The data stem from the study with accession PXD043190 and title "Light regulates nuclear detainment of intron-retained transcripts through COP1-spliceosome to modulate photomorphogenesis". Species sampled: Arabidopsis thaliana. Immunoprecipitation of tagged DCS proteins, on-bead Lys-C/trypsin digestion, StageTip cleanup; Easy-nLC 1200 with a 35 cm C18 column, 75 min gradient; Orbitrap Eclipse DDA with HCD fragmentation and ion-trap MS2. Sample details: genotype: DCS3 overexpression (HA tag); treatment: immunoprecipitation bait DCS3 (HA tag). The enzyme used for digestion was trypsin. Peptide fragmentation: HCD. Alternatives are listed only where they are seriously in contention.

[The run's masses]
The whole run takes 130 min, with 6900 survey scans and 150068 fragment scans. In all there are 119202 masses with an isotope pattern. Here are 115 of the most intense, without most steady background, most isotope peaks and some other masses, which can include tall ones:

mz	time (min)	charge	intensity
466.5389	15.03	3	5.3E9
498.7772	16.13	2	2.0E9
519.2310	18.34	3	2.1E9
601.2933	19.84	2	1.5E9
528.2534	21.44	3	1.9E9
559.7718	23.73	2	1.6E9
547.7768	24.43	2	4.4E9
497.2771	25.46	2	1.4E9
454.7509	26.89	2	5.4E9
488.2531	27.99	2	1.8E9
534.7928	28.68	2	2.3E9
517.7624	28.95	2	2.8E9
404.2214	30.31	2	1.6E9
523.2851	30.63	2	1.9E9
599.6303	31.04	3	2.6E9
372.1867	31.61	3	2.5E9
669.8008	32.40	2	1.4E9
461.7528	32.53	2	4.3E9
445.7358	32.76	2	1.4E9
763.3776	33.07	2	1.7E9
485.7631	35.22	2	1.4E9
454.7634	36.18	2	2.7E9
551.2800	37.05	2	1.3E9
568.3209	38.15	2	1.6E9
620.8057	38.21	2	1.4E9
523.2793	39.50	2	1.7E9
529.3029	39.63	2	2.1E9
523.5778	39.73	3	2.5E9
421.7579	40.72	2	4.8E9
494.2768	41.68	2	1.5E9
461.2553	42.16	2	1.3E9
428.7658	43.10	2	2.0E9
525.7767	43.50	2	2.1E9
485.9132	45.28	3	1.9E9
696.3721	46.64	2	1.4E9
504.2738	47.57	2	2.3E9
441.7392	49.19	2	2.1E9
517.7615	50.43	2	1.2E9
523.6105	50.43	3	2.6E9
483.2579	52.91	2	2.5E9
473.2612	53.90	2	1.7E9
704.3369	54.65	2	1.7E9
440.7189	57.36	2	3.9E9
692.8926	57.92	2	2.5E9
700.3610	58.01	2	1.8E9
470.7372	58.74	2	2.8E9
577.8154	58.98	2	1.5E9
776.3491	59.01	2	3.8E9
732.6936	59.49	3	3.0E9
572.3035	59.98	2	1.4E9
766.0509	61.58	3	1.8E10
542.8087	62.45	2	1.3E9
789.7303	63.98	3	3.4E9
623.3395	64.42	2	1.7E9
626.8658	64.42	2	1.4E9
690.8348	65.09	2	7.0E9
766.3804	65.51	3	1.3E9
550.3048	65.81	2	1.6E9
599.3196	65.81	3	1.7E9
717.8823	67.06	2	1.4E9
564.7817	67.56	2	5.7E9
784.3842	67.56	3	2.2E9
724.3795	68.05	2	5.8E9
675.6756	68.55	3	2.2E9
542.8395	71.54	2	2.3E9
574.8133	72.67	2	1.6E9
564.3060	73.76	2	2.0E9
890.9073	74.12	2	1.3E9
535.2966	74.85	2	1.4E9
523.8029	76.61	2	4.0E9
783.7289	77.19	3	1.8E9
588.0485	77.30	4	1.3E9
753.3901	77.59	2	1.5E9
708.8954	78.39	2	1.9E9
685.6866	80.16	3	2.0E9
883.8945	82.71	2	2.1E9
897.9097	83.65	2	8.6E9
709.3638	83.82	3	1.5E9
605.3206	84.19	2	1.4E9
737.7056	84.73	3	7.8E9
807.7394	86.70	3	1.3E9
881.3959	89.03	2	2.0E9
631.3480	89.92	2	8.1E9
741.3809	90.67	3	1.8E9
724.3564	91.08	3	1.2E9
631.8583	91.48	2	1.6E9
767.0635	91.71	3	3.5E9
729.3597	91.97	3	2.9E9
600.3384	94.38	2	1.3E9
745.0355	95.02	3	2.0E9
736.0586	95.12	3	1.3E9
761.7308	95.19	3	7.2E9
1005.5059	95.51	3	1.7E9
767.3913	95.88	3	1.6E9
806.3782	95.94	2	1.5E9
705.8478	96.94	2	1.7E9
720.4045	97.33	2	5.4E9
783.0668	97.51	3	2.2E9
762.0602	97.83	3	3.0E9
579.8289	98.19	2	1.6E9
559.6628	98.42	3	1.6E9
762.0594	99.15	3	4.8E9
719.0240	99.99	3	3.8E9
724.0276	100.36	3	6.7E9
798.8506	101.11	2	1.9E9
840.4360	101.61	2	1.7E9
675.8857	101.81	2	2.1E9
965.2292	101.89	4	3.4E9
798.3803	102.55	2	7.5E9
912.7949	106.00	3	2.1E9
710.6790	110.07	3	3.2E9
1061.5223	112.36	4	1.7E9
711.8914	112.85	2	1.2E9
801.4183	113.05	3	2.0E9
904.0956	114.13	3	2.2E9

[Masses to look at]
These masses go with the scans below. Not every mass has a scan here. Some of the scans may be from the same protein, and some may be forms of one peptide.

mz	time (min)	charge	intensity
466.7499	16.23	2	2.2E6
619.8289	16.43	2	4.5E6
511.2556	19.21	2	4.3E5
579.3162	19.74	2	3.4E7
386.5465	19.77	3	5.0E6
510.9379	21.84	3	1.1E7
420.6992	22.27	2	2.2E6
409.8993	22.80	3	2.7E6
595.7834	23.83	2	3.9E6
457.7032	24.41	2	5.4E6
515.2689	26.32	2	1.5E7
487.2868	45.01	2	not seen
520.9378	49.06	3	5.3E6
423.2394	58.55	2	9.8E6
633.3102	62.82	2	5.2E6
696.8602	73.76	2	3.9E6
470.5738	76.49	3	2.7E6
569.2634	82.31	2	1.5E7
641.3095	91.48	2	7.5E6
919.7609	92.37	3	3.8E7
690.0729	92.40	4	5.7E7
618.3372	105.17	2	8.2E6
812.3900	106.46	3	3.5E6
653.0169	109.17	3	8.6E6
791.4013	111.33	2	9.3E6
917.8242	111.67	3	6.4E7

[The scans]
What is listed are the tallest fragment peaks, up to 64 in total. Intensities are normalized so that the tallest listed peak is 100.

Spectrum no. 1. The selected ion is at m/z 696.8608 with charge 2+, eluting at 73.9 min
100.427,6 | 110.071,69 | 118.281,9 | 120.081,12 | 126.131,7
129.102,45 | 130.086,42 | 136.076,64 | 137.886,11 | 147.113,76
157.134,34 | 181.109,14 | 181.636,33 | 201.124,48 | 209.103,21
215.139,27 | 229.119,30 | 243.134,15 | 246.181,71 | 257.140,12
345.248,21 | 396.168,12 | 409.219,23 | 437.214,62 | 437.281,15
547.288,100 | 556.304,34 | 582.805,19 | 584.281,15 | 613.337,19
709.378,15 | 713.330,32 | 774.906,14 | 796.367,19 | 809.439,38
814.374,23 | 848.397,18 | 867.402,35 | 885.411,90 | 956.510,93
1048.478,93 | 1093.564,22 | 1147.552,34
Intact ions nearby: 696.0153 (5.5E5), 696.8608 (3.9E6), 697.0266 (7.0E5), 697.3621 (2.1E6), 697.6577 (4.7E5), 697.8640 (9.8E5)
Matches:
* DLAHFETAYVVK | 0.99
Explained peaks: 547.288 [y9(2+)] | 956.510 [y8] | 1048.478 [b9] | 885.411 [b8] | 147.113 [y1] | 246.181 [y2] | 110.071 [imm H] | 136.076 [imm Y] | 437.214 [b4] | 201.124 [a2] | 129.102 [y1-H2O] | 130.086 [y1-NH3] | 809.439 [y7] | 867.402 [b8-H2O] | 1147.552 [b10] | 713.330 [b6] | 229.119 [b2] | 814.374 [b7] | 409.219 [a4] | 1093.564 [y9] | 345.248 [y3] | 209.103 [AH internal] | 582.805 [y10(2+)] | 796.367 [b7-H2O] | 584.281 [b5] | 181.109 [AH-CO internal] | 120.081 [imm F]

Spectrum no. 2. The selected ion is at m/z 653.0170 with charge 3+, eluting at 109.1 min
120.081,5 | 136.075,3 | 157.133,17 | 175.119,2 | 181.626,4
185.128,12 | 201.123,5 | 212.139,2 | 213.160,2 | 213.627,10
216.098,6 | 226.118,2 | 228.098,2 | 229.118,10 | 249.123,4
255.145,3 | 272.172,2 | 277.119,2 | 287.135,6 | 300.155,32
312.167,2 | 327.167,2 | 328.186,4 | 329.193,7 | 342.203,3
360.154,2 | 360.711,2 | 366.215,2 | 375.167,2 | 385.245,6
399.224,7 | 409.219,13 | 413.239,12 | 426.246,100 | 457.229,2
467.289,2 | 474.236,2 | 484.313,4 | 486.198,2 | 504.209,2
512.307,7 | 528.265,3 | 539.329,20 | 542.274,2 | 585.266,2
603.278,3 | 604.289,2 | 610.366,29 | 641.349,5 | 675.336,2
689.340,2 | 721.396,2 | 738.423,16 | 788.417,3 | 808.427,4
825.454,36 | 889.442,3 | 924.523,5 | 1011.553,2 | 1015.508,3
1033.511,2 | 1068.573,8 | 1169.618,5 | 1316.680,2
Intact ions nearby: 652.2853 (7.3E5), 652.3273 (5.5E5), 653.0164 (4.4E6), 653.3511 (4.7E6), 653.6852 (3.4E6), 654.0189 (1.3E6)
Matches:
* ALDLVEFTGSVSQAIPGPR | 0.99
Explained peaks: 426.246 [y4] | 825.454 [y8] | 300.155 [b3] | 610.366 [y6] | 539.329 [y5] | 157.133 [a2] | 738.423 [y7] | 409.219 [y4-NH3] | 413.239 [b4] | 185.128 [b2] | 213.627 [y4(2+)] | 229.118 [LD internal] | 1068.573 [y11] | 329.193 [y3] | 512.307 [b5] | 216.098 [SQ internal] | 385.245 [a4] | 287.135 [SQA internal] | 641.349 [b6] | 201.123 [LD-CO internal] | 924.523 [y9] | 1169.618 [y12] | 120.081 [imm F] | 328.186 [DLV internal] | 808.427 [y8-NH3] | 249.123 [FT internal] | 484.313 [a5] | 255.145 [y2-NH3] | 788.417 [b7] | 1015.508 [b10-H2O] | 342.203 [LDL internal] | 175.119 [y1] | 1011.553 [y10] | 721.396 [y7-NH3] | 457.229 [DLVE internal] | 312.167 [y3-NH3] | 277.119 [EF internal] | 1033.511 [b10] | 1316.680 [y13] | 272.172 [y2] | 213.160 [LV internal]

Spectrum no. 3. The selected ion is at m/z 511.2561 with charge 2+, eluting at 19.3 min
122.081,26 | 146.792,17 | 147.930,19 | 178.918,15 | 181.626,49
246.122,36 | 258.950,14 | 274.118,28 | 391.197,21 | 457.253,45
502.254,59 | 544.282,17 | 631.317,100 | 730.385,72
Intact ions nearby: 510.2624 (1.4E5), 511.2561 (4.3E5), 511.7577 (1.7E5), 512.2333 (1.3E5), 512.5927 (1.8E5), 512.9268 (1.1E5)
Matches:
* QYVSSPNAR | 0.99
Explained peaks: 631.317 [y6] | 730.385 [y7] | 502.254 [p-H2O(2+)] | 457.253 [y4] | 274.118 [b2-H2O] | 391.197 [b3] | 544.282 [y5]

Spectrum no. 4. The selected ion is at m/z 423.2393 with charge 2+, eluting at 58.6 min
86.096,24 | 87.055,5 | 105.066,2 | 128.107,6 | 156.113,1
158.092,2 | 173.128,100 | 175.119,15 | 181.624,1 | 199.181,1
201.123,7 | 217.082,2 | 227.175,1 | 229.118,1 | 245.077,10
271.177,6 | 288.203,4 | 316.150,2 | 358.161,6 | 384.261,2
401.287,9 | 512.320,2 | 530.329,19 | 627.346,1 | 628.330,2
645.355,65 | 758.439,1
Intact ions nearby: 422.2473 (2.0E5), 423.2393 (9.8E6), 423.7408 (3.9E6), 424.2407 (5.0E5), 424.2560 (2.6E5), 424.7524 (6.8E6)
Matches:
* SIDELLR | 0.99
Explained peaks: 173.128 [a2] | 645.355 [y5] | 86.096 [imm L/I] | 530.329 [y4] | 175.119 [y1] | 245.077 [DE internal] | 401.287 [y3] | 201.123 [b2] | 358.161 [IDE internal] | 271.177 [y2-NH3] | 288.203 [y2] | 512.320 [y4-H2O] | 628.330 [y5-NH3] | 158.092 [y1-NH3] | 384.261 [y3-NH3] | 217.082 [DE-CO internal] | 316.150 [b3] | 627.346 [y5-H2O] | 199.181 [LL-CO internal] | 758.439 [y6] | 227.175 [LL internal] | 229.118 [ID internal]

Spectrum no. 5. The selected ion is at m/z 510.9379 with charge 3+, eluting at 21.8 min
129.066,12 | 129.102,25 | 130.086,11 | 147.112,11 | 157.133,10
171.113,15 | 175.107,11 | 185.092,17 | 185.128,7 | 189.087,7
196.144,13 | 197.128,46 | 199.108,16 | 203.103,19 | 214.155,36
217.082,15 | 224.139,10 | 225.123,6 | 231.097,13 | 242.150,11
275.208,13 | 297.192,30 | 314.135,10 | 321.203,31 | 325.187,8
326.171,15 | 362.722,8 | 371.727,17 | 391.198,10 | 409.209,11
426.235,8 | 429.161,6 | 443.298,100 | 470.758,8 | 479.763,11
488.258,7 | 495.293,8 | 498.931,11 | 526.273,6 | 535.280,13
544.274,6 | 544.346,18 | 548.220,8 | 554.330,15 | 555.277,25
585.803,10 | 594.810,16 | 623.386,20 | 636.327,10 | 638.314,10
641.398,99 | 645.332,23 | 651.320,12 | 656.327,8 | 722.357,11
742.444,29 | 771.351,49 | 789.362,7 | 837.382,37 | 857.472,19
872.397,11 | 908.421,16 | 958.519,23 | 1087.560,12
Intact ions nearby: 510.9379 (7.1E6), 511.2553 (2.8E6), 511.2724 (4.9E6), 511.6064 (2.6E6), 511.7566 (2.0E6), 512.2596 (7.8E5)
Matches:
* QITTETDTPTPAKK | 0.99
Explained peaks: 443.298 [y4] | 641.398 [y6] | 771.351 [b7-H2O] | 214.155 [a2] | 321.203 [y6(2+)] | 297.192 [PAK internal] | 742.444 [y7] | 129.102 [y1-H2O] | 555.277 [b5-H2O] | 645.332 [y12(2+)] | 958.519 [y9] | 623.386 [y6-H2O] | 203.103 [TT internal] | 857.472 [y8] | 544.346 [y5] | 371.727 [y7(2+)] | 185.092 [TT-H2O internal] | 199.108 [TP internal] | 594.810 [y11(2+)] | 171.113 [TP-CO internal] | 326.171 [b3-NH3] | 217.082 [TD internal] | 535.280 [y10-H2O(2+)] | 231.097 [TE internal] | 275.208 [y2] | 1087.560 [y10] | 130.086 [y1-NH3] | 147.112 [y1] | 175.107 [TT-CO internal] | 872.397 [b8-H2O] | 242.150 [b2] | 479.763 [y9(2+)] | 314.135 [DTP internal] | 636.327 [y12-H2O(2+)] | 585.803 [y11-H2O(2+)] | 224.139 [b2-H2O] | 470.758 [y9-H2O(2+)] | 426.235 [b4-H2O] | 362.722 [y7-H2O(2+)] | 495.293 [PTPAK internal] | 325.187 [b3-H2O] | 656.327 [b6-H2O] | 189.087 [TD-CO internal] | 789.362 [b7] | 225.123 [b2-NH3]

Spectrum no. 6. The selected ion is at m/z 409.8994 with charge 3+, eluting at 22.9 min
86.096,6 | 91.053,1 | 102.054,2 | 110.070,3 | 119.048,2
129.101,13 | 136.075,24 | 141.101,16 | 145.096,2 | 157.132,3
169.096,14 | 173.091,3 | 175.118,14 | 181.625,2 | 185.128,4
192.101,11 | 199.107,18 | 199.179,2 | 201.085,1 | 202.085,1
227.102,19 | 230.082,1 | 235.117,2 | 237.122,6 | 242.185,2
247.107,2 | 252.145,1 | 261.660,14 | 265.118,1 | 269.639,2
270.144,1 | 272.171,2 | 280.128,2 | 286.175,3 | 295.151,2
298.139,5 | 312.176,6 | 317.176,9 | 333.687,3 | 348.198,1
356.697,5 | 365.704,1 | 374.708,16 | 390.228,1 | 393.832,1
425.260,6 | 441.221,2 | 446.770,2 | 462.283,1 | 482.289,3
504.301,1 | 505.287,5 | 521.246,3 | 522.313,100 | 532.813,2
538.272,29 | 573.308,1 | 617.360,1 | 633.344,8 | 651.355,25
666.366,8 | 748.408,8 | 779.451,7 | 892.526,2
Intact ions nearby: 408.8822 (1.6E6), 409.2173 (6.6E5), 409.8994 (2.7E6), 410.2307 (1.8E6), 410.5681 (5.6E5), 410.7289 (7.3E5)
Matches:
* YTALLKPHER | 0.95
Explained peaks: 538.272 [y4] | 136.075 [imm Y] | 175.118 [y1] | 666.366 [y5] | 779.451 [y6] | 86.096 [imm L/I] | 237.122 [a2] | 286.175 [TAL internal] | 110.070 [imm H] | 333.687 [y5(2+)] | 482.289 [y8(2+)] | 521.246 [y4-NH3] | 102.054 [imm E] | 247.107 [b2-H2O] | 446.770 [y7(2+)] | 269.639 [y4(2+)] | 441.221 [y3] | 532.813 [y9(2+)] | 892.526 [y7] | 265.118 [b2] | 390.228 [y6(2+)]

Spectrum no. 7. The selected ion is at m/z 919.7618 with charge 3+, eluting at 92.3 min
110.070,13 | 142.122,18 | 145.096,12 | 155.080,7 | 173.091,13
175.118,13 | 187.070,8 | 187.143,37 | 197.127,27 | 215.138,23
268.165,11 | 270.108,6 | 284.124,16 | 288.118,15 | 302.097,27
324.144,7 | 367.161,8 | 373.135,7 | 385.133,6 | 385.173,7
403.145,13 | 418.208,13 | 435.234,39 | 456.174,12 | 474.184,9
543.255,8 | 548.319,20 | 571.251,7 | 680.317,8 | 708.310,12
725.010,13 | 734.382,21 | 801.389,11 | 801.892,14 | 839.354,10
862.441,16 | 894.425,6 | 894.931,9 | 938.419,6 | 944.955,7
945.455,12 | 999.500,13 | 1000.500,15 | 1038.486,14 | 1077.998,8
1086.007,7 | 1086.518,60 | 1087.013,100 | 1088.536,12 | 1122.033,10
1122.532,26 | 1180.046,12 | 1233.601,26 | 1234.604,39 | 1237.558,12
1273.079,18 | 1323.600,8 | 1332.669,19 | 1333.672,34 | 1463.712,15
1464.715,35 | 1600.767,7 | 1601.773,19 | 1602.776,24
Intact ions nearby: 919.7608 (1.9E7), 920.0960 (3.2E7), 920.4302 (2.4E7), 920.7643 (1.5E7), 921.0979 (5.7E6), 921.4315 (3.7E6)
Matches:
* ITADDAPGETWHMVFSHQGEIPYR | 0.99
Explained peaks: 435.234 [y3] | 1234.604 [y10 iso1] | 187.143 [a2] | 302.097 [ADD internal] | 197.127 [b2-H2O] | 1233.601 [y10] | 215.138 [b2] | 734.382 [y6] | 548.319 [y4] | 1332.669 [y11] | 862.441 [y7] | 284.124 [DAP internal] | 288.118 [TAD internal] | 1000.500 [y8 iso1] | 1463.712 [y12] | 110.070 [imm H] | 175.118 [y1] | 418.208 [y3-NH3] | 403.145 [TADD internal] | 999.500 [y8] | 708.310 [PGETWH internal] | 268.165 [b3-H2O] | 385.173 [PGET internal] | 1600.767 [y13] | 373.135 [ADDA internal] | 571.251 [PGETW internal] | 1086.007 [y18(2+)] | 270.108 [TAD-H2O internal]

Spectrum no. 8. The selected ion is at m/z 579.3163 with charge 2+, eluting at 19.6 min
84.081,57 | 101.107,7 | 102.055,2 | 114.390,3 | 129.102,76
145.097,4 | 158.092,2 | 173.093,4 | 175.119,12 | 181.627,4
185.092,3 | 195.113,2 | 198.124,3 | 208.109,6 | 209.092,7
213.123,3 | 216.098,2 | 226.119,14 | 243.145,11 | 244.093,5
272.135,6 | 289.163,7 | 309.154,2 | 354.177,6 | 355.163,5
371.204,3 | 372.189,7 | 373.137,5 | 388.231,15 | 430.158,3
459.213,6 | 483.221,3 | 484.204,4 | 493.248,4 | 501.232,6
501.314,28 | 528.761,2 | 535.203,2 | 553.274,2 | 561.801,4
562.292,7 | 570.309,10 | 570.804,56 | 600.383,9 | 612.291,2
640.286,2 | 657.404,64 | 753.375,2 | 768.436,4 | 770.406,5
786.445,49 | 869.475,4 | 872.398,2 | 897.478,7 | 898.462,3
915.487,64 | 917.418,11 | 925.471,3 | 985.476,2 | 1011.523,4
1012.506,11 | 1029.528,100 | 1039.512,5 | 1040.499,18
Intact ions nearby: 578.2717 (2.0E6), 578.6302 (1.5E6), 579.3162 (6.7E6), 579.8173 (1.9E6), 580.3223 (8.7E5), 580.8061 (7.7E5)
Matches:
* KNEEGVIVNR | 0.99
Explained peaks: 1029.528 [y9] | 657.404 [y6] | 915.487 [y8] | 84.081 [imm K-NH3] | 570.804 [p-NH3(2+)] | 786.445 [y7] | 501.314 [y4] | 388.231 [y3] | 226.119 [b2-NH3] | 175.119 [y1] | 1012.506 [y9-NH3] | 243.145 [b2] | 570.309 [p-H2O(2+)] | 600.383 [y5] | 101.107 [a1] | 289.163 [y2] | 372.189 [b3] | 897.478 [y8-H2O] | 354.177 [b3-H2O] | 272.135 [y2-NH3] | 501.232 [b4] | 355.163 [b3-NH3] | 244.093 [NE internal] | 373.137 [NEE internal] | 770.406 [b7] | 768.436 [y7-H2O] | 1011.523 [y9-H2O] | 484.204 [b4-NH3] | 869.475 [b8] | 430.158 [NEEG internal] | 371.204 [y3-NH3] | 483.221 [b4-H2O] | 898.462 [y8-NH3] | 640.286 [b6-NH3] | 158.092 [y1-NH3] | 216.098 [NE-CO internal] | 102.055 [imm E] | 753.375 [b7-NH3]

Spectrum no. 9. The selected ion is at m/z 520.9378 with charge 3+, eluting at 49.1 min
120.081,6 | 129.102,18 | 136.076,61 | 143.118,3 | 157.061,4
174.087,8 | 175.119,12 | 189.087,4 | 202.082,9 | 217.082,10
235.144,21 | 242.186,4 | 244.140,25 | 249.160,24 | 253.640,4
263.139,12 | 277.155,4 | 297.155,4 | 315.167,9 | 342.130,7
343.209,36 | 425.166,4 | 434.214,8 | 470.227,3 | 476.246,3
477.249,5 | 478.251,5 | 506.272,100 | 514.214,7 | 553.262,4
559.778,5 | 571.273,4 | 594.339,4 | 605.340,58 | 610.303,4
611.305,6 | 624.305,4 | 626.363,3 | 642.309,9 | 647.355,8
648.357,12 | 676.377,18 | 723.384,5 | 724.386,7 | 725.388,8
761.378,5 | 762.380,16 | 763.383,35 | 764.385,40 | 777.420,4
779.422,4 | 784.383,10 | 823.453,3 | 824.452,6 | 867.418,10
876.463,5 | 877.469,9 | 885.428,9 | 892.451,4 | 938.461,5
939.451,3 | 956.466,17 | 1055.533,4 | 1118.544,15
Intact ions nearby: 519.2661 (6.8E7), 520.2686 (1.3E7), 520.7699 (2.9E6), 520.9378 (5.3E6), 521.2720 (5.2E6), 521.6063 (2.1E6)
Matches: unknown

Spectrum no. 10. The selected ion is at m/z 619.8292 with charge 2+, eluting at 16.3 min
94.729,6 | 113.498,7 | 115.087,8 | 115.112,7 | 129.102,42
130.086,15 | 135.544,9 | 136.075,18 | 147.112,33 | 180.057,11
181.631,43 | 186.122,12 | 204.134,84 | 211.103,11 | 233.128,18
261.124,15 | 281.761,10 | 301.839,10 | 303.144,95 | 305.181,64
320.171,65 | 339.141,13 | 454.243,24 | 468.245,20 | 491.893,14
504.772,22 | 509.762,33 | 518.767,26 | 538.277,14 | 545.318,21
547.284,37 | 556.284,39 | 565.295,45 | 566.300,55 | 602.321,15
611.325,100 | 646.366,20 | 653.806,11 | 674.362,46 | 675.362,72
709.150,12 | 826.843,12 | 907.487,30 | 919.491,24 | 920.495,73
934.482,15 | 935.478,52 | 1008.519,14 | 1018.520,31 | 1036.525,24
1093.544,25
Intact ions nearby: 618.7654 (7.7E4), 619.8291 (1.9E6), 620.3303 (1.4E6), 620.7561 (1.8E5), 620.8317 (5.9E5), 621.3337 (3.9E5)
Matches:
* YRPKEPYTGK | 0.99
Explained peaks: 303.144 [b2-NH3] | 204.134 [y2] | 320.171 [b2] | 305.181 [y3] | 674.362 [b5] | 565.295 [y5] | 129.102 [y1-H2O] | 547.284 [y5-H2O] | 147.112 [y1] | 919.491 [y8] | 545.318 [b4] | 468.245 [y4] | 646.366 [a5] | 136.075 [imm Y] | 233.128 [PY-CO internal] | 934.482 [b7] | 261.124 [PY internal] | 130.086 [y1-NH3] | 186.122 [y2-H2O]

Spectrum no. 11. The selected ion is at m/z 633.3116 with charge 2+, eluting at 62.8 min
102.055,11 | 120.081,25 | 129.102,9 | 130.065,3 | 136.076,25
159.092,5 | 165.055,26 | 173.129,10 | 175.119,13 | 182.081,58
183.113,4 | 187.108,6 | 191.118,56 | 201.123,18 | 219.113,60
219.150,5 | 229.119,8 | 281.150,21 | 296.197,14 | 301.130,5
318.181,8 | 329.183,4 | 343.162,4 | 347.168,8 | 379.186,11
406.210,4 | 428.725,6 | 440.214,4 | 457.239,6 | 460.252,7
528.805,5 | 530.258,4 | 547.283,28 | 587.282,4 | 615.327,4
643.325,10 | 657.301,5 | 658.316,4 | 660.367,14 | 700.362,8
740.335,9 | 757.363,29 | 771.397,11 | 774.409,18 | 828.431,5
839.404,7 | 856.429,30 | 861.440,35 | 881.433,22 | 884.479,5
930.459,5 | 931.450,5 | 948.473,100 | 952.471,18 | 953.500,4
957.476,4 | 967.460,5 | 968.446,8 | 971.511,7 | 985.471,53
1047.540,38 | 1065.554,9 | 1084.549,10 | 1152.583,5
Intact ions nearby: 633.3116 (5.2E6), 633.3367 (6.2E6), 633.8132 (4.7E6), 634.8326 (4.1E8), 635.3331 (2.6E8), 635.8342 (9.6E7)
Matches:
* KAEQWNVEVY | 0.99
Explained peaks: 182.081 [y1] | 985.471 [b8] | 856.429 [b7] | 757.363 [b6] | 136.076 [imm Y] | 281.150 [y2] | 379.186 [b6(2+)] | 102.055 [imm E] | 1084.549 [b9] | 643.325 [b5] | 740.335 [b6-NH3] | 968.446 [b8-NH3] | 839.404 [b7-NH3] | 457.239 [b4] | 428.725 [b7(2+)] | 828.431 [a7] | 159.092 [imm W] | 967.460 [b8-H2O] | 615.327 [a5] | 957.476 [a8] | 329.183 [b3] | 183.113 [b2-NH3] | 343.162 [NVE internal] | 440.214 [b4-NH3]
Apparently also in the isolation window: AFVSSNLSLGDR (2+, m/z 633.33): 175.119 [y1] | 219.113 [b2] | 318.181 [b3] | 347.168 [y3] | 460.252 [y4] | 547.283 [y5] | 660.367 [y6] | 774.409 [y7] | 861.440 [y8] | 948.473 [y9] | 1047.540 [y10]

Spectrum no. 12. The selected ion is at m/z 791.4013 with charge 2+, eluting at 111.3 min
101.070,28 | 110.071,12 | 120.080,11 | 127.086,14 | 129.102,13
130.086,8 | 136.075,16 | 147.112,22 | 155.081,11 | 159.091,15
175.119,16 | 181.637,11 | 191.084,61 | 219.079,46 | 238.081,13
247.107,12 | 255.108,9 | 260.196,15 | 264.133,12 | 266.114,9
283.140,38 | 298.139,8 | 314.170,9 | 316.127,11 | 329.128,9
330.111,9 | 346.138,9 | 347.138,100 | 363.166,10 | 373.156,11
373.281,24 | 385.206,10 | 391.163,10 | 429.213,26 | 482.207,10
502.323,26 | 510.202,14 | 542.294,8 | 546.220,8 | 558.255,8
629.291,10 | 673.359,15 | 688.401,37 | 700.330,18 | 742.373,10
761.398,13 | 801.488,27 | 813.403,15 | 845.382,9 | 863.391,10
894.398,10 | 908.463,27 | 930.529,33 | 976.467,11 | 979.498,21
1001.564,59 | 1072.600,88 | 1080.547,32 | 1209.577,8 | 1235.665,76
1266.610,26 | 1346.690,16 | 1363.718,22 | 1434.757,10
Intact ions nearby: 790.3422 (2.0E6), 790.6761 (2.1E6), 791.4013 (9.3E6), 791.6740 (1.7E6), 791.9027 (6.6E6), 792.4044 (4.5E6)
Matches:
* M(ox)AQYAAELWELLK | 0.99
Explained peaks: 347.138 [b3] | 1072.600 [y9] | 1235.665 [y10] | 191.084 [a2] | 1001.564 [y8] | 219.079 [b2] | 283.140 [b3-CH4SO] | 688.401 [y5] | 930.529 [y7] | 101.070 [imm Q] | 801.488 [y6] | 502.323 [y4] | 429.213 [ELW internal] | 373.281 [y3] | 147.112 [y1] | 1363.718 [y11] | 1346.690 [y11-NH3] | 136.075 [imm Y] | 260.196 [y2] | 159.091 [imm W] | 673.359 [y11-H2O(2+)] | 510.202 [b4] | 129.102 [y1-H2O] | 155.081 [b2-CH4SO] | 316.127 [WE internal] | 385.206 [AAEL internal] | 363.166 [AQY internal] | 1434.757 [y12] | 482.207 [a4] | 894.398 [b8] | 329.128 [b3-H2O] | 330.111 [b3-NH3] | 314.170 [AEL internal] | 542.294 [LWEL internal] | 130.086 [y1-NH3] | 558.255 [ELWE internal]

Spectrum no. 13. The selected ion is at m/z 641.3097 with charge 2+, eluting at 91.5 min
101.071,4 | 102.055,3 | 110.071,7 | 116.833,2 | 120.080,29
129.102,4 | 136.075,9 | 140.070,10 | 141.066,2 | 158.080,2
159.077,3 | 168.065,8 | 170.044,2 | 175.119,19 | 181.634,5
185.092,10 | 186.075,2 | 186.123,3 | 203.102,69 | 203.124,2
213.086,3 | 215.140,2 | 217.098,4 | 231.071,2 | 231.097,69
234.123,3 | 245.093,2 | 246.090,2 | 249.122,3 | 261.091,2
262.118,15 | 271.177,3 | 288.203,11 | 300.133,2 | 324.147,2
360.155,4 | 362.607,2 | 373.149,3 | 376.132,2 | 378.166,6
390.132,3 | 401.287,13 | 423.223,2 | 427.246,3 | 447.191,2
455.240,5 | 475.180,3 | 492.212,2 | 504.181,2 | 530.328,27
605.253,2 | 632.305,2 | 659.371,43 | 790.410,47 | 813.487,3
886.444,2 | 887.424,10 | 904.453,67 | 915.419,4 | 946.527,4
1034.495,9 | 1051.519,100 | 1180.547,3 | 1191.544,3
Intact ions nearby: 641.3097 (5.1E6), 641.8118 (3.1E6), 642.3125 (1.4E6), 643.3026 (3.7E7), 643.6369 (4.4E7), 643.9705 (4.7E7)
Matches:
* TEFNMEEILR | 0.99
Explained peaks: 1051.519 [y8] | 203.102 [a2] | 231.097 [b2] | 904.453 [y7] | 790.410 [y6] | 659.371 [y5] | 120.080 [imm F] | 530.328 [y4] | 175.119 [y1] | 262.118 [FN internal] | 401.287 [y3] | 288.203 [y2] | 887.424 [y7-NH3] | 1034.495 [y8-NH3] | 378.166 [b3] | 360.155 [b3-H2O] | 234.123 [FN-CO internal] | 213.086 [b2-H2O] | 390.132 [MEE internal] | 271.177 [y2-NH3] | 102.055 [imm E] | 475.180 [b4-NH3] | 632.305 [p-H2O(2+)] | 492.212 [b4] | 246.090 [NM internal] | 261.091 [ME internal] | 886.444 [y7-H2O]

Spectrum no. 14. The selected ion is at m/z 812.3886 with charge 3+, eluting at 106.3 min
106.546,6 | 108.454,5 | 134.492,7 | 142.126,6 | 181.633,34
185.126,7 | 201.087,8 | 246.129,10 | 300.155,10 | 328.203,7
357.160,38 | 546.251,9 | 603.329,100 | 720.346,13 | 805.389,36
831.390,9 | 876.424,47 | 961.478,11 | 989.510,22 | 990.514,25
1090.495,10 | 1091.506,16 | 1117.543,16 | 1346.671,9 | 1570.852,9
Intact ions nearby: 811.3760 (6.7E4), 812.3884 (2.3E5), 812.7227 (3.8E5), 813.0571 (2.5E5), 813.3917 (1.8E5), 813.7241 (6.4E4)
Matches: no peptide assigned

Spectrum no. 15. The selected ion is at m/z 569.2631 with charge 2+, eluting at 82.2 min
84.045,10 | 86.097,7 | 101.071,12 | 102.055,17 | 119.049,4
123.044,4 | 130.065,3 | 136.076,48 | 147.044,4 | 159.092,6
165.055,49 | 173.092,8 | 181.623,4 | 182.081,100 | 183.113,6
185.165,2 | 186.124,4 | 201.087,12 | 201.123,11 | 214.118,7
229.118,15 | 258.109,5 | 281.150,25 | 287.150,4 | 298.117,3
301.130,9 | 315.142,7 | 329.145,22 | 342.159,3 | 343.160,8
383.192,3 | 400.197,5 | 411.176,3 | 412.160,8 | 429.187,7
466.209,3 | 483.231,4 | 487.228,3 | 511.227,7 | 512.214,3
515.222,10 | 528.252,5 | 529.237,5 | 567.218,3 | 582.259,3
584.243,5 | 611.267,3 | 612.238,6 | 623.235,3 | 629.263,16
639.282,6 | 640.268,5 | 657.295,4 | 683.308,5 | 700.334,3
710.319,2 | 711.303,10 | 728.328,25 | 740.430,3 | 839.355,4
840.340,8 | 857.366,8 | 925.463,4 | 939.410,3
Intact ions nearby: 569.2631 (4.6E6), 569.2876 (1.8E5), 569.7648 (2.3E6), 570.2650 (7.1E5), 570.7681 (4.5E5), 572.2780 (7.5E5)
Relative to scan 11, this peptide measures about 128.10 Da lighter. Shared peaks include that scan's y1 and y2. Shifted by that mass: that scan's b3 to 201.087 (b2 here), b4 to 329.145 (b3 here), b5 to 515.222 (b4 here), b6 to 629.263 (b5 here), b7 to 728.328 (b6 here).
Matches:
* AEQWNVEVY | 0.99
Explained peaks: 182.081 [y1] | 136.076 [imm Y] | 728.328 [b6] | 281.150 [y2] | 329.145 [b3] | 102.055 [imm E] | 629.263 [b5] | 229.118 [VE internal] | 201.087 [b2] | 101.071 [imm Q] | 201.123 [VE-CO internal] | 84.045 [imm E-H2O] | 515.222 [b4] | 711.303 [b6-NH3] | 301.130 [WN internal] | 857.366 [b7] | 343.160 [NVE internal] | 840.340 [b7-NH3] | 173.092 [a2] | 214.118 [NV internal] | 315.142 [QW internal] | 429.187 [QWN internal] | 612.238 [b5-NH3] | 159.092 [imm W] | 400.197 [WNV internal] | 258.109 [EQ internal] | 529.237 [WNVE internal] | 528.252 [QWNV internal] | 287.150 [QW-CO internal] | 839.355 [b7-H2O] | 186.124 [NV-CO internal] | 487.228 [a4] | 939.410 [b8-NH3] | 611.267 [b5-H2O] | 700.334 [a6] | 710.319 [b6-H2O]

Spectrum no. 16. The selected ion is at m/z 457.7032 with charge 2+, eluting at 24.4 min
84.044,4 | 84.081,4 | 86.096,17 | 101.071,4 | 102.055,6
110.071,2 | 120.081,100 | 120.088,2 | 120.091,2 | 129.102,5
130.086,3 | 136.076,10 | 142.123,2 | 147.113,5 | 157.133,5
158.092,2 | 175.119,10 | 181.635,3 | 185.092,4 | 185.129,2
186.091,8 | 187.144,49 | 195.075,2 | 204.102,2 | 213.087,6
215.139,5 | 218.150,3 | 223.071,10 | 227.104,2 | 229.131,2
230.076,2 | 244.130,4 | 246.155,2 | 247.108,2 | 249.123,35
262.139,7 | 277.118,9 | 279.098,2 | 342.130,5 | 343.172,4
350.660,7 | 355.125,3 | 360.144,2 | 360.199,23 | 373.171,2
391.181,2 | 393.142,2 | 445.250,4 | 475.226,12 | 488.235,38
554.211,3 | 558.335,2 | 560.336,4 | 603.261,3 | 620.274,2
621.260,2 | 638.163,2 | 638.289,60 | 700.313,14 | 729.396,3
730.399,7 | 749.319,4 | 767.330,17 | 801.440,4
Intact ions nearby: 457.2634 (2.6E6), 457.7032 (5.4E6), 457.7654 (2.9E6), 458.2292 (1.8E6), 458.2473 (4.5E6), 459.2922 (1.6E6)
Matches:
* FEYDNAR | 0.99
Explained peaks: 120.081 [imm F] | 638.289 [y5] | 249.123 [a2] | 360.199 [y3] | 767.330 [y6] | 475.226 [y4] | 175.119 [y1] | 136.076 [imm Y] | 277.118 [b2] | 102.055 [imm E] | 749.319 [y6-H2O] | 84.044 [imm E-H2O] | 343.172 [y3-NH3] | 279.098 [YD internal] | 158.092 [y1-NH3] | 621.260 [y5-NH3] | 393.142 [YDN internal] | 230.076 [DN internal] | 246.155 [y2] | 620.274 [y5-H2O] | 229.131 [y2-NH3]

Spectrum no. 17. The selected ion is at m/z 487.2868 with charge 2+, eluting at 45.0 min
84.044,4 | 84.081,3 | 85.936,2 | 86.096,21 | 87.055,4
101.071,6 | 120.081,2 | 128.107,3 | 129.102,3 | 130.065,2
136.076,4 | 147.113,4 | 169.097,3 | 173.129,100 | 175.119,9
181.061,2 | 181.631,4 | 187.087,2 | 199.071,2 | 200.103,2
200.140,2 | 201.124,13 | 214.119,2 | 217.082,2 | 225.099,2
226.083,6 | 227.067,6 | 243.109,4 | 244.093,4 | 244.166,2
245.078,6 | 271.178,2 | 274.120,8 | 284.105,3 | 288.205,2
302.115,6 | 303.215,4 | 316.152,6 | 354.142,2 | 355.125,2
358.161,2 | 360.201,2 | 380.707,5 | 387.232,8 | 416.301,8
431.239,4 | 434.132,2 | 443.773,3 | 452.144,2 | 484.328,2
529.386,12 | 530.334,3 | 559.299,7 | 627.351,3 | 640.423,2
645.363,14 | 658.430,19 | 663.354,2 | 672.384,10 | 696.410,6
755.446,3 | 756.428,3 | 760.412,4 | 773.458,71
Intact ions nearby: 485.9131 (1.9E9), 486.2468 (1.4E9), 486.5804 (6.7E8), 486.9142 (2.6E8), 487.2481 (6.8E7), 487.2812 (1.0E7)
Compared with scan 4, the neutral mass is about 128.10 Da heavier. Recurring here: scan 4's b2 and b3. Shifted by that mass: scan 4's y1 to 303.215 (y2 here), y2 to 416.301 (y3 here), y3 to 529.386 (y4 here), y4 to 658.430 (y5 here), y5 to 773.458 (y6 here).
Matches:
* SIDELLRK | 0.99
Explained peaks: 173.129 [a2] | 773.458 [y6] | 86.096 [imm L/I] | 658.430 [y5] | 201.124 [b2] | 529.386 [y4] | 387.232 [y6(2+)] | 416.301 [y3] | 227.067 [DE-H2O internal] | 245.078 [DE internal] | 316.152 [b3] | 147.113 [y1] | 303.215 [y2] | 84.044 [imm E-H2O] | 443.773 [y7(2+)] | 84.081 [imm K-NH3] | 756.428 [y6-NH3] | 755.446 [y6-H2O] | 129.102 [y1-H2O] | 358.161 [IDE internal] | 217.082 [DE-CO internal] | 640.423 [y5-H2O]

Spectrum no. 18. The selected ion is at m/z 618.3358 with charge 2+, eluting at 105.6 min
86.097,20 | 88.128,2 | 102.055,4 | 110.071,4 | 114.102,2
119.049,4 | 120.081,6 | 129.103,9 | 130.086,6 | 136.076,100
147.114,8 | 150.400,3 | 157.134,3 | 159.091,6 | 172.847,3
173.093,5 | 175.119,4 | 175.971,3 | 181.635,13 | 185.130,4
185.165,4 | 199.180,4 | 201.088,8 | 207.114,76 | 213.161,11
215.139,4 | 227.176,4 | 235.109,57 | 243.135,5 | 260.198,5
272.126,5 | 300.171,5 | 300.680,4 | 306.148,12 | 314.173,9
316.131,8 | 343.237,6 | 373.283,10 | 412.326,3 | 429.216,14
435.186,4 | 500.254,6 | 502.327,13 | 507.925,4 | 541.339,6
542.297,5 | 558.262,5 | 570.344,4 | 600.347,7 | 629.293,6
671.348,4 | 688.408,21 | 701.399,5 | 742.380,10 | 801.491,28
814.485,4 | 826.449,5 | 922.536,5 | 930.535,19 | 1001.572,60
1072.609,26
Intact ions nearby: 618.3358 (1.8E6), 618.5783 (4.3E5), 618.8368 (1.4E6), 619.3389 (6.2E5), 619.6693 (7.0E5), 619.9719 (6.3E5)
Against scan 12, this peptide measures about 346.13 Da lighter. Recurring here: scan 12's y2, y3, y4, y5, y6, y7, y8 and y9.
Matches:
* YAAELWELLK | 0.99
Explained peaks: 136.076 [imm Y] | 207.114 [a2] | 1001.572 [y8] | 235.109 [b2] | 801.491 [y6] | 1072.609 [y9] | 688.408 [y5] | 86.097 [imm L/I] | 930.535 [y7] | 429.216 [ELW internal] | 502.327 [y4] | 306.148 [b3] | 373.283 [y3] | 129.103 [y1-H2O] | 314.173 [AEL internal] | 201.088 [AE internal] | 147.114 [y1] | 316.131 [WE internal] | 500.254 [AELW internal] | 130.086 [y1-NH3] | 159.091 [imm W] | 260.198 [y2] | 542.297 [LWEL internal] | 173.093 [AE-CO internal] | 243.135 [EL internal] | 300.171 [LW internal] | 558.262 [ELWE internal] | 272.126 [AAE internal] | 435.186 [b4] | 199.180 [LL-CO internal] | 102.055 [imm E] | 227.176 [LL internal] | 215.139 [EL-CO internal]

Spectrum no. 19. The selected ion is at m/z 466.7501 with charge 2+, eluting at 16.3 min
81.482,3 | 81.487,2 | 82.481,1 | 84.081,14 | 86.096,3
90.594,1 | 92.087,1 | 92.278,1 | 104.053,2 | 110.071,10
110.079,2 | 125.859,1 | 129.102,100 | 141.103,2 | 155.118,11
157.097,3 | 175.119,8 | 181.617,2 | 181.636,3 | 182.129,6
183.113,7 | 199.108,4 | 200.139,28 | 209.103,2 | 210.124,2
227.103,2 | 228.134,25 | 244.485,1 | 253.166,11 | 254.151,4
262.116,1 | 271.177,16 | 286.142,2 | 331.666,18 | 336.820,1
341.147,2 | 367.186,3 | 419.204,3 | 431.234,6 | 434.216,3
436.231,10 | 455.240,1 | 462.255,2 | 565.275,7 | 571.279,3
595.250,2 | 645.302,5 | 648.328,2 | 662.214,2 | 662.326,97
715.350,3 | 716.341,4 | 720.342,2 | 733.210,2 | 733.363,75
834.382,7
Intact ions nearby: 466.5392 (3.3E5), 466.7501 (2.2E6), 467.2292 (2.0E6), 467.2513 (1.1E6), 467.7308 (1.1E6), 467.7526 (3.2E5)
Matches:
* AKAPENFR | 0.99
Explained peaks: 662.326 [y5] | 733.363 [y6] | 200.139 [b2] | 331.666 [y5(2+)] | 271.177 [b3] | 84.081 [imm K-NH3] | 253.166 [b3-H2O] | 436.231 [y3] | 175.119 [y1] | 183.113 [b2-NH3] | 565.275 [y4] | 431.234 [y7(2+)] | 182.129 [b2-H2O] | 645.302 [y5-NH3] | 199.108 [PE-CO internal] | 716.341 [y6-NH3] | 254.151 [b3-NH3] | 367.186 [y6(2+)] | 419.204 [y3-NH3] | 715.350 [y6-H2O] | 341.147 [PEN internal] | 227.103 [PE internal]

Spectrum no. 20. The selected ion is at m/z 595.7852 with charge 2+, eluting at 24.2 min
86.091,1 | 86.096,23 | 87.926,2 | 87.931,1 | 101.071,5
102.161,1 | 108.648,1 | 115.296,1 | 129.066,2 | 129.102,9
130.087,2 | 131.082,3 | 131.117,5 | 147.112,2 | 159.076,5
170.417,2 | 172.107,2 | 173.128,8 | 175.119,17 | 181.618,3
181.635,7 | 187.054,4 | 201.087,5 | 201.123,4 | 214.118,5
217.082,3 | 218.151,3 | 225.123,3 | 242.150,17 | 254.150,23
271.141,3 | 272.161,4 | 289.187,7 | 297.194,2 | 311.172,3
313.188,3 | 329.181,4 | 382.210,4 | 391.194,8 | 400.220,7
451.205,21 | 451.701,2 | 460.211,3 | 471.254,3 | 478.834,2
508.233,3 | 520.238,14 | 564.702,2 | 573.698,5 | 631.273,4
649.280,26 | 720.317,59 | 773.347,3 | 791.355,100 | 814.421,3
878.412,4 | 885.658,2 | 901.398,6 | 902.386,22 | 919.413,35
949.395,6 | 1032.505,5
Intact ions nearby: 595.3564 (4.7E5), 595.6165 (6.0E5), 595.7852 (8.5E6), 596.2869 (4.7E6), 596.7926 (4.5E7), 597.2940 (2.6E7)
Matches:
* ASLQAAEETDR | 0.99
Explained peaks: 791.355 [y7] | 720.317 [y6] | 919.413 [y8] | 649.280 [y5] | 254.150 [b3-H2O] | 86.096 [imm L/I] | 902.386 [y8-NH3] | 451.205 [y8-H2O(2+)] | 175.119 [y1] | 242.150 [LQ internal] | 520.238 [y4] | 173.128 [SL-CO internal] | 391.194 [y3] | 400.220 [b4] | 901.398 [y8-H2O] | 159.076 [b2] | 201.087 [AE internal] | 101.071 [imm Q] | 1032.505 [y9] | 201.123 [SL internal] | 329.181 [SLQ internal] | 382.210 [b4-H2O] | 631.273 [y5-H2O] | 272.161 [b3] | 471.254 [b5] | 508.233 [y9-NH3(2+)] | 131.082 [a2] | 313.188 [LQA internal] | 311.172 [SLQ-H2O internal] | 271.141 [QAA internal] | 460.211 [y8(2+)] | 773.347 [y7-H2O] | 217.082 [TD internal] | 451.701 [y8-NH3(2+)]

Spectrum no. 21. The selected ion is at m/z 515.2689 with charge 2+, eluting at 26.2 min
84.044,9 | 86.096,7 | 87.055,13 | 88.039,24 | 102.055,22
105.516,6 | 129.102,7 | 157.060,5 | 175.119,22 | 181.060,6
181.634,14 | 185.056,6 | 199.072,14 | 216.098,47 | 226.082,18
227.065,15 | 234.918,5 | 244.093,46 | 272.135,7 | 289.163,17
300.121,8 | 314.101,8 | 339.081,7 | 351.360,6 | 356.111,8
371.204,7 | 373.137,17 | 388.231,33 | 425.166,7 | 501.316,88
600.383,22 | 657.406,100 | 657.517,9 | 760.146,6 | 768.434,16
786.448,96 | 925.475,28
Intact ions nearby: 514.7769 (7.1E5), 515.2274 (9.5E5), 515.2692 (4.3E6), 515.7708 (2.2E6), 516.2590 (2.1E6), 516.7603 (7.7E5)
Relative to scan 8, this peptide measures about 128.09 Da lighter. Recurring here: scan 8's y1, y2, y3, y4, y5, y6 and y7. Moved by the same mass: scan 8's b3 to 244.093 (b2 here), b4 to 373.137 (b3 here).
Matches:
* NEEGVIVNR | 0.99
Explained peaks: 657.406 [y6] | 786.448 [y7] | 501.316 [y4] | 216.098 [a2] | 244.093 [b2] | 388.231 [y3] | 175.119 [y1] | 600.383 [y5] | 102.055 [imm E] | 226.082 [b2-H2O] | 373.137 [b3] | 289.163 [y2] | 768.434 [y7-H2O] | 227.065 [b2-NH3] | 87.055 [a1] | 84.044 [imm E-H2O] | 356.111 [b3-NH3] | 272.135 [y2-NH3] | 86.096 [imm L/I] | 371.204 [y3-NH3]

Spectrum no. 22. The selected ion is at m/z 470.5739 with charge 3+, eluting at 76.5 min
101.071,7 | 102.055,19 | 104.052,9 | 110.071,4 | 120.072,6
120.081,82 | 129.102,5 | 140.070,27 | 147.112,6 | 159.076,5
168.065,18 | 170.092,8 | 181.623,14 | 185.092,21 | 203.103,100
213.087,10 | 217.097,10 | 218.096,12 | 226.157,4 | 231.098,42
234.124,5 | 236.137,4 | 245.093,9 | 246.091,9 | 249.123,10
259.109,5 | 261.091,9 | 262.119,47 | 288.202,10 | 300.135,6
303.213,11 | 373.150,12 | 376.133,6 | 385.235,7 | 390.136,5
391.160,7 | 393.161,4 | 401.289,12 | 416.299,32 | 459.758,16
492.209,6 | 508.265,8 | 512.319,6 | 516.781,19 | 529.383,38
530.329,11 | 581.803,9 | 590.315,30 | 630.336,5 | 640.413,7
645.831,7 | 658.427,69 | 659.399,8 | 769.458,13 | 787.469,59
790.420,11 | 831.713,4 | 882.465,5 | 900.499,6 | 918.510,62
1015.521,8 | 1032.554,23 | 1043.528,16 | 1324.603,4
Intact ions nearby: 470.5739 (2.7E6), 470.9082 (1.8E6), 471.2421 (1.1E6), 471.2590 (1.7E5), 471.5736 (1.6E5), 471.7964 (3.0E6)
Compared with scan 13, the neutral mass is about 128.10 Da heavier. The peaks in common include scan 13's b2 and b4. Shifted by that mass: scan 13's y1 to 303.213 (y2 here), y2 to 416.299 (y3 here), y3 to 529.383 (y4 here), y4 to 658.427 (y5 here), y5 to 787.469 (y6 here).
Matches:
* TEFNMEEILRK | 0.99
Explained peaks: 203.103 [a2] | 120.081 [imm F] | 658.427 [y5] | 918.510 [y7] | 787.469 [y6] | 262.119 [FN internal] | 231.098 [b2] | 529.383 [y4] | 416.299 [y3] | 590.315 [y9(2+)] | 1032.554 [y8] | 102.055 [imm E] | 516.781 [y8(2+)] | 459.758 [y7(2+)] | 769.458 [y6-H2O] | 218.096 [NM-CO internal] | 373.150 [EFN-H2O internal] | 303.213 [y2] | 213.087 [b2-H2O] | 261.091 [ME internal] | 581.803 [y9-NH3(2+)] | 246.091 [NM internal] | 104.052 [imm M] | 1015.521 [y8-NH3] | 508.265 [y8-NH3(2+)] | 645.831 [y10-H2O(2+)] | 640.413 [y5-H2O] | 391.160 [EFN internal] | 385.235 [y6-H2O(2+)] | 512.319 [EILR internal] | 492.209 [b4] | 147.112 [y1] | 900.499 [y7-H2O] | 234.124 [FN-CO internal] | 390.136 [MEE internal] | 129.102 [y1-H2O] | 393.161 [FNM internal]

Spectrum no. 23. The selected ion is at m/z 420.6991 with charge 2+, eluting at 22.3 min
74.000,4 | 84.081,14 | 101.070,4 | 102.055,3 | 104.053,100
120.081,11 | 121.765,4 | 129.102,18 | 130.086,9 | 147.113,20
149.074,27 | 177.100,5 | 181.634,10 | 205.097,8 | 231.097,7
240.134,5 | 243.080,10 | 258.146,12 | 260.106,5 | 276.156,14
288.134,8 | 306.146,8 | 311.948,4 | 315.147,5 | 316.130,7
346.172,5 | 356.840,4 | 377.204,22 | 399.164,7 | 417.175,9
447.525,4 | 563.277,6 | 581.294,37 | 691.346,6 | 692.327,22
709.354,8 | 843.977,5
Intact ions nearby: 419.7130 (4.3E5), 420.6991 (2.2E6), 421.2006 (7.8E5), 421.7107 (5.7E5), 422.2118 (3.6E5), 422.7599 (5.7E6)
Matches:
* MQGFTEK | 0.98
Explained peaks: 104.053 [imm M] | 581.294 [y5] | 692.327 [y6-NH3] | 377.204 [y3] | 147.113 [y1] | 129.102 [y1-H2O] | 84.081 [imm K-NH3] | 276.156 [y2] | 258.146 [y2-H2O] | 120.081 [imm F] | 243.080 [b2-NH3] | 130.086 [y1-NH3] | 709.354 [y6] | 288.134 [GFT-H2O internal] | 306.146 [GFT internal] | 205.097 [GF internal] | 231.097 [TE internal] | 691.346 [y6-H2O] | 260.106 [b2] | 346.172 [y6-H2O(2+)] | 101.070 [imm Q] | 102.055 [imm E]

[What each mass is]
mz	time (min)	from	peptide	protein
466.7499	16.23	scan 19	AKAPENFR	LFNR2
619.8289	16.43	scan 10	YRPKEPYTGK	LFNR2
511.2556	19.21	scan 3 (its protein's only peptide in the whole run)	QYVSSPNAR	hypothetical protein (A0A178WPD2) (rests on one peptide)
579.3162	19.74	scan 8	KNEEGVIVNR	LFNR2
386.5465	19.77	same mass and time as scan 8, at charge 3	KNEEGVIVNR	LFNR2
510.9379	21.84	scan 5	QITTETDTPTPAKK	LFNR2
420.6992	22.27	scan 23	MQGFTEK	MAH20.10
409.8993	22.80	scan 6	YTALLKPHER	SHM1 (or a close relative)
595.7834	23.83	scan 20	ASLQAAEETDR	PMRT15
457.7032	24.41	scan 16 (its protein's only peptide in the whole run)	FEYDNAR	LPPG (rests on one peptide)
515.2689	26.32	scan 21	NEEGVIVNR	LFNR2
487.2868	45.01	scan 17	SIDELLRK	MAH20.10
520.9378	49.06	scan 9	no label	-
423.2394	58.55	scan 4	SIDELLR	MAH20.10
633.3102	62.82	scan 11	KAEQWNVEVY	LFNR2
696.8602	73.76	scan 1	DLAHFETAYVVK	PMRT15
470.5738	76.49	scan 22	TEFNMEEILRK	MAH20.10
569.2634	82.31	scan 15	AEQWNVEVY	LFNR2
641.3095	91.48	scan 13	TEFNMEEILR	MAH20.10
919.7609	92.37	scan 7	ITADDAPGETWHMVFSHQGEIPYR	LFNR2
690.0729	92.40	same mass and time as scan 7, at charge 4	ITADDAPGETWHMVFSHQGEIPYR	LFNR2
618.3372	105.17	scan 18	YAAELWELLK	LFNR2
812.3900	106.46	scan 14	no label	-
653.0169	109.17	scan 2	ALDLVEFTGSVSQAIPGPR	MAH20.10
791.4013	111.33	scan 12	M(ox)AQYAAELWELLK	LFNR2
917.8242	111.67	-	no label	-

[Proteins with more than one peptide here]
- Scans 1 and 20: 2 peptides of Protein arginine N-methyltransferase 1.5 (PMRT15, Q8GWT4). These scans cover residues 380-390 and 496-507 of its 642 residues.
- Scans 2, 4, 13, 17, 22 and 23: 6 peptides of Ribosomal RNA small subunit methyltransferase J (MAH20.10, Q93VT6). These scans cover residues 91-109, 161-168, 184-194 and 249-255 of its 346 residues.
- Scans 5, 7, 8, 10, 11, 12, 15, 18, 19 and 21: 10 peptides of Ferredoxin--NADP reductase, leaf isozyme 2, chloroplastic (LFNR2, Q8W493). These scans cover residues 57-70, 77-96, 103-126, 276-283, 306-318 and 360-369 of its 369 residues.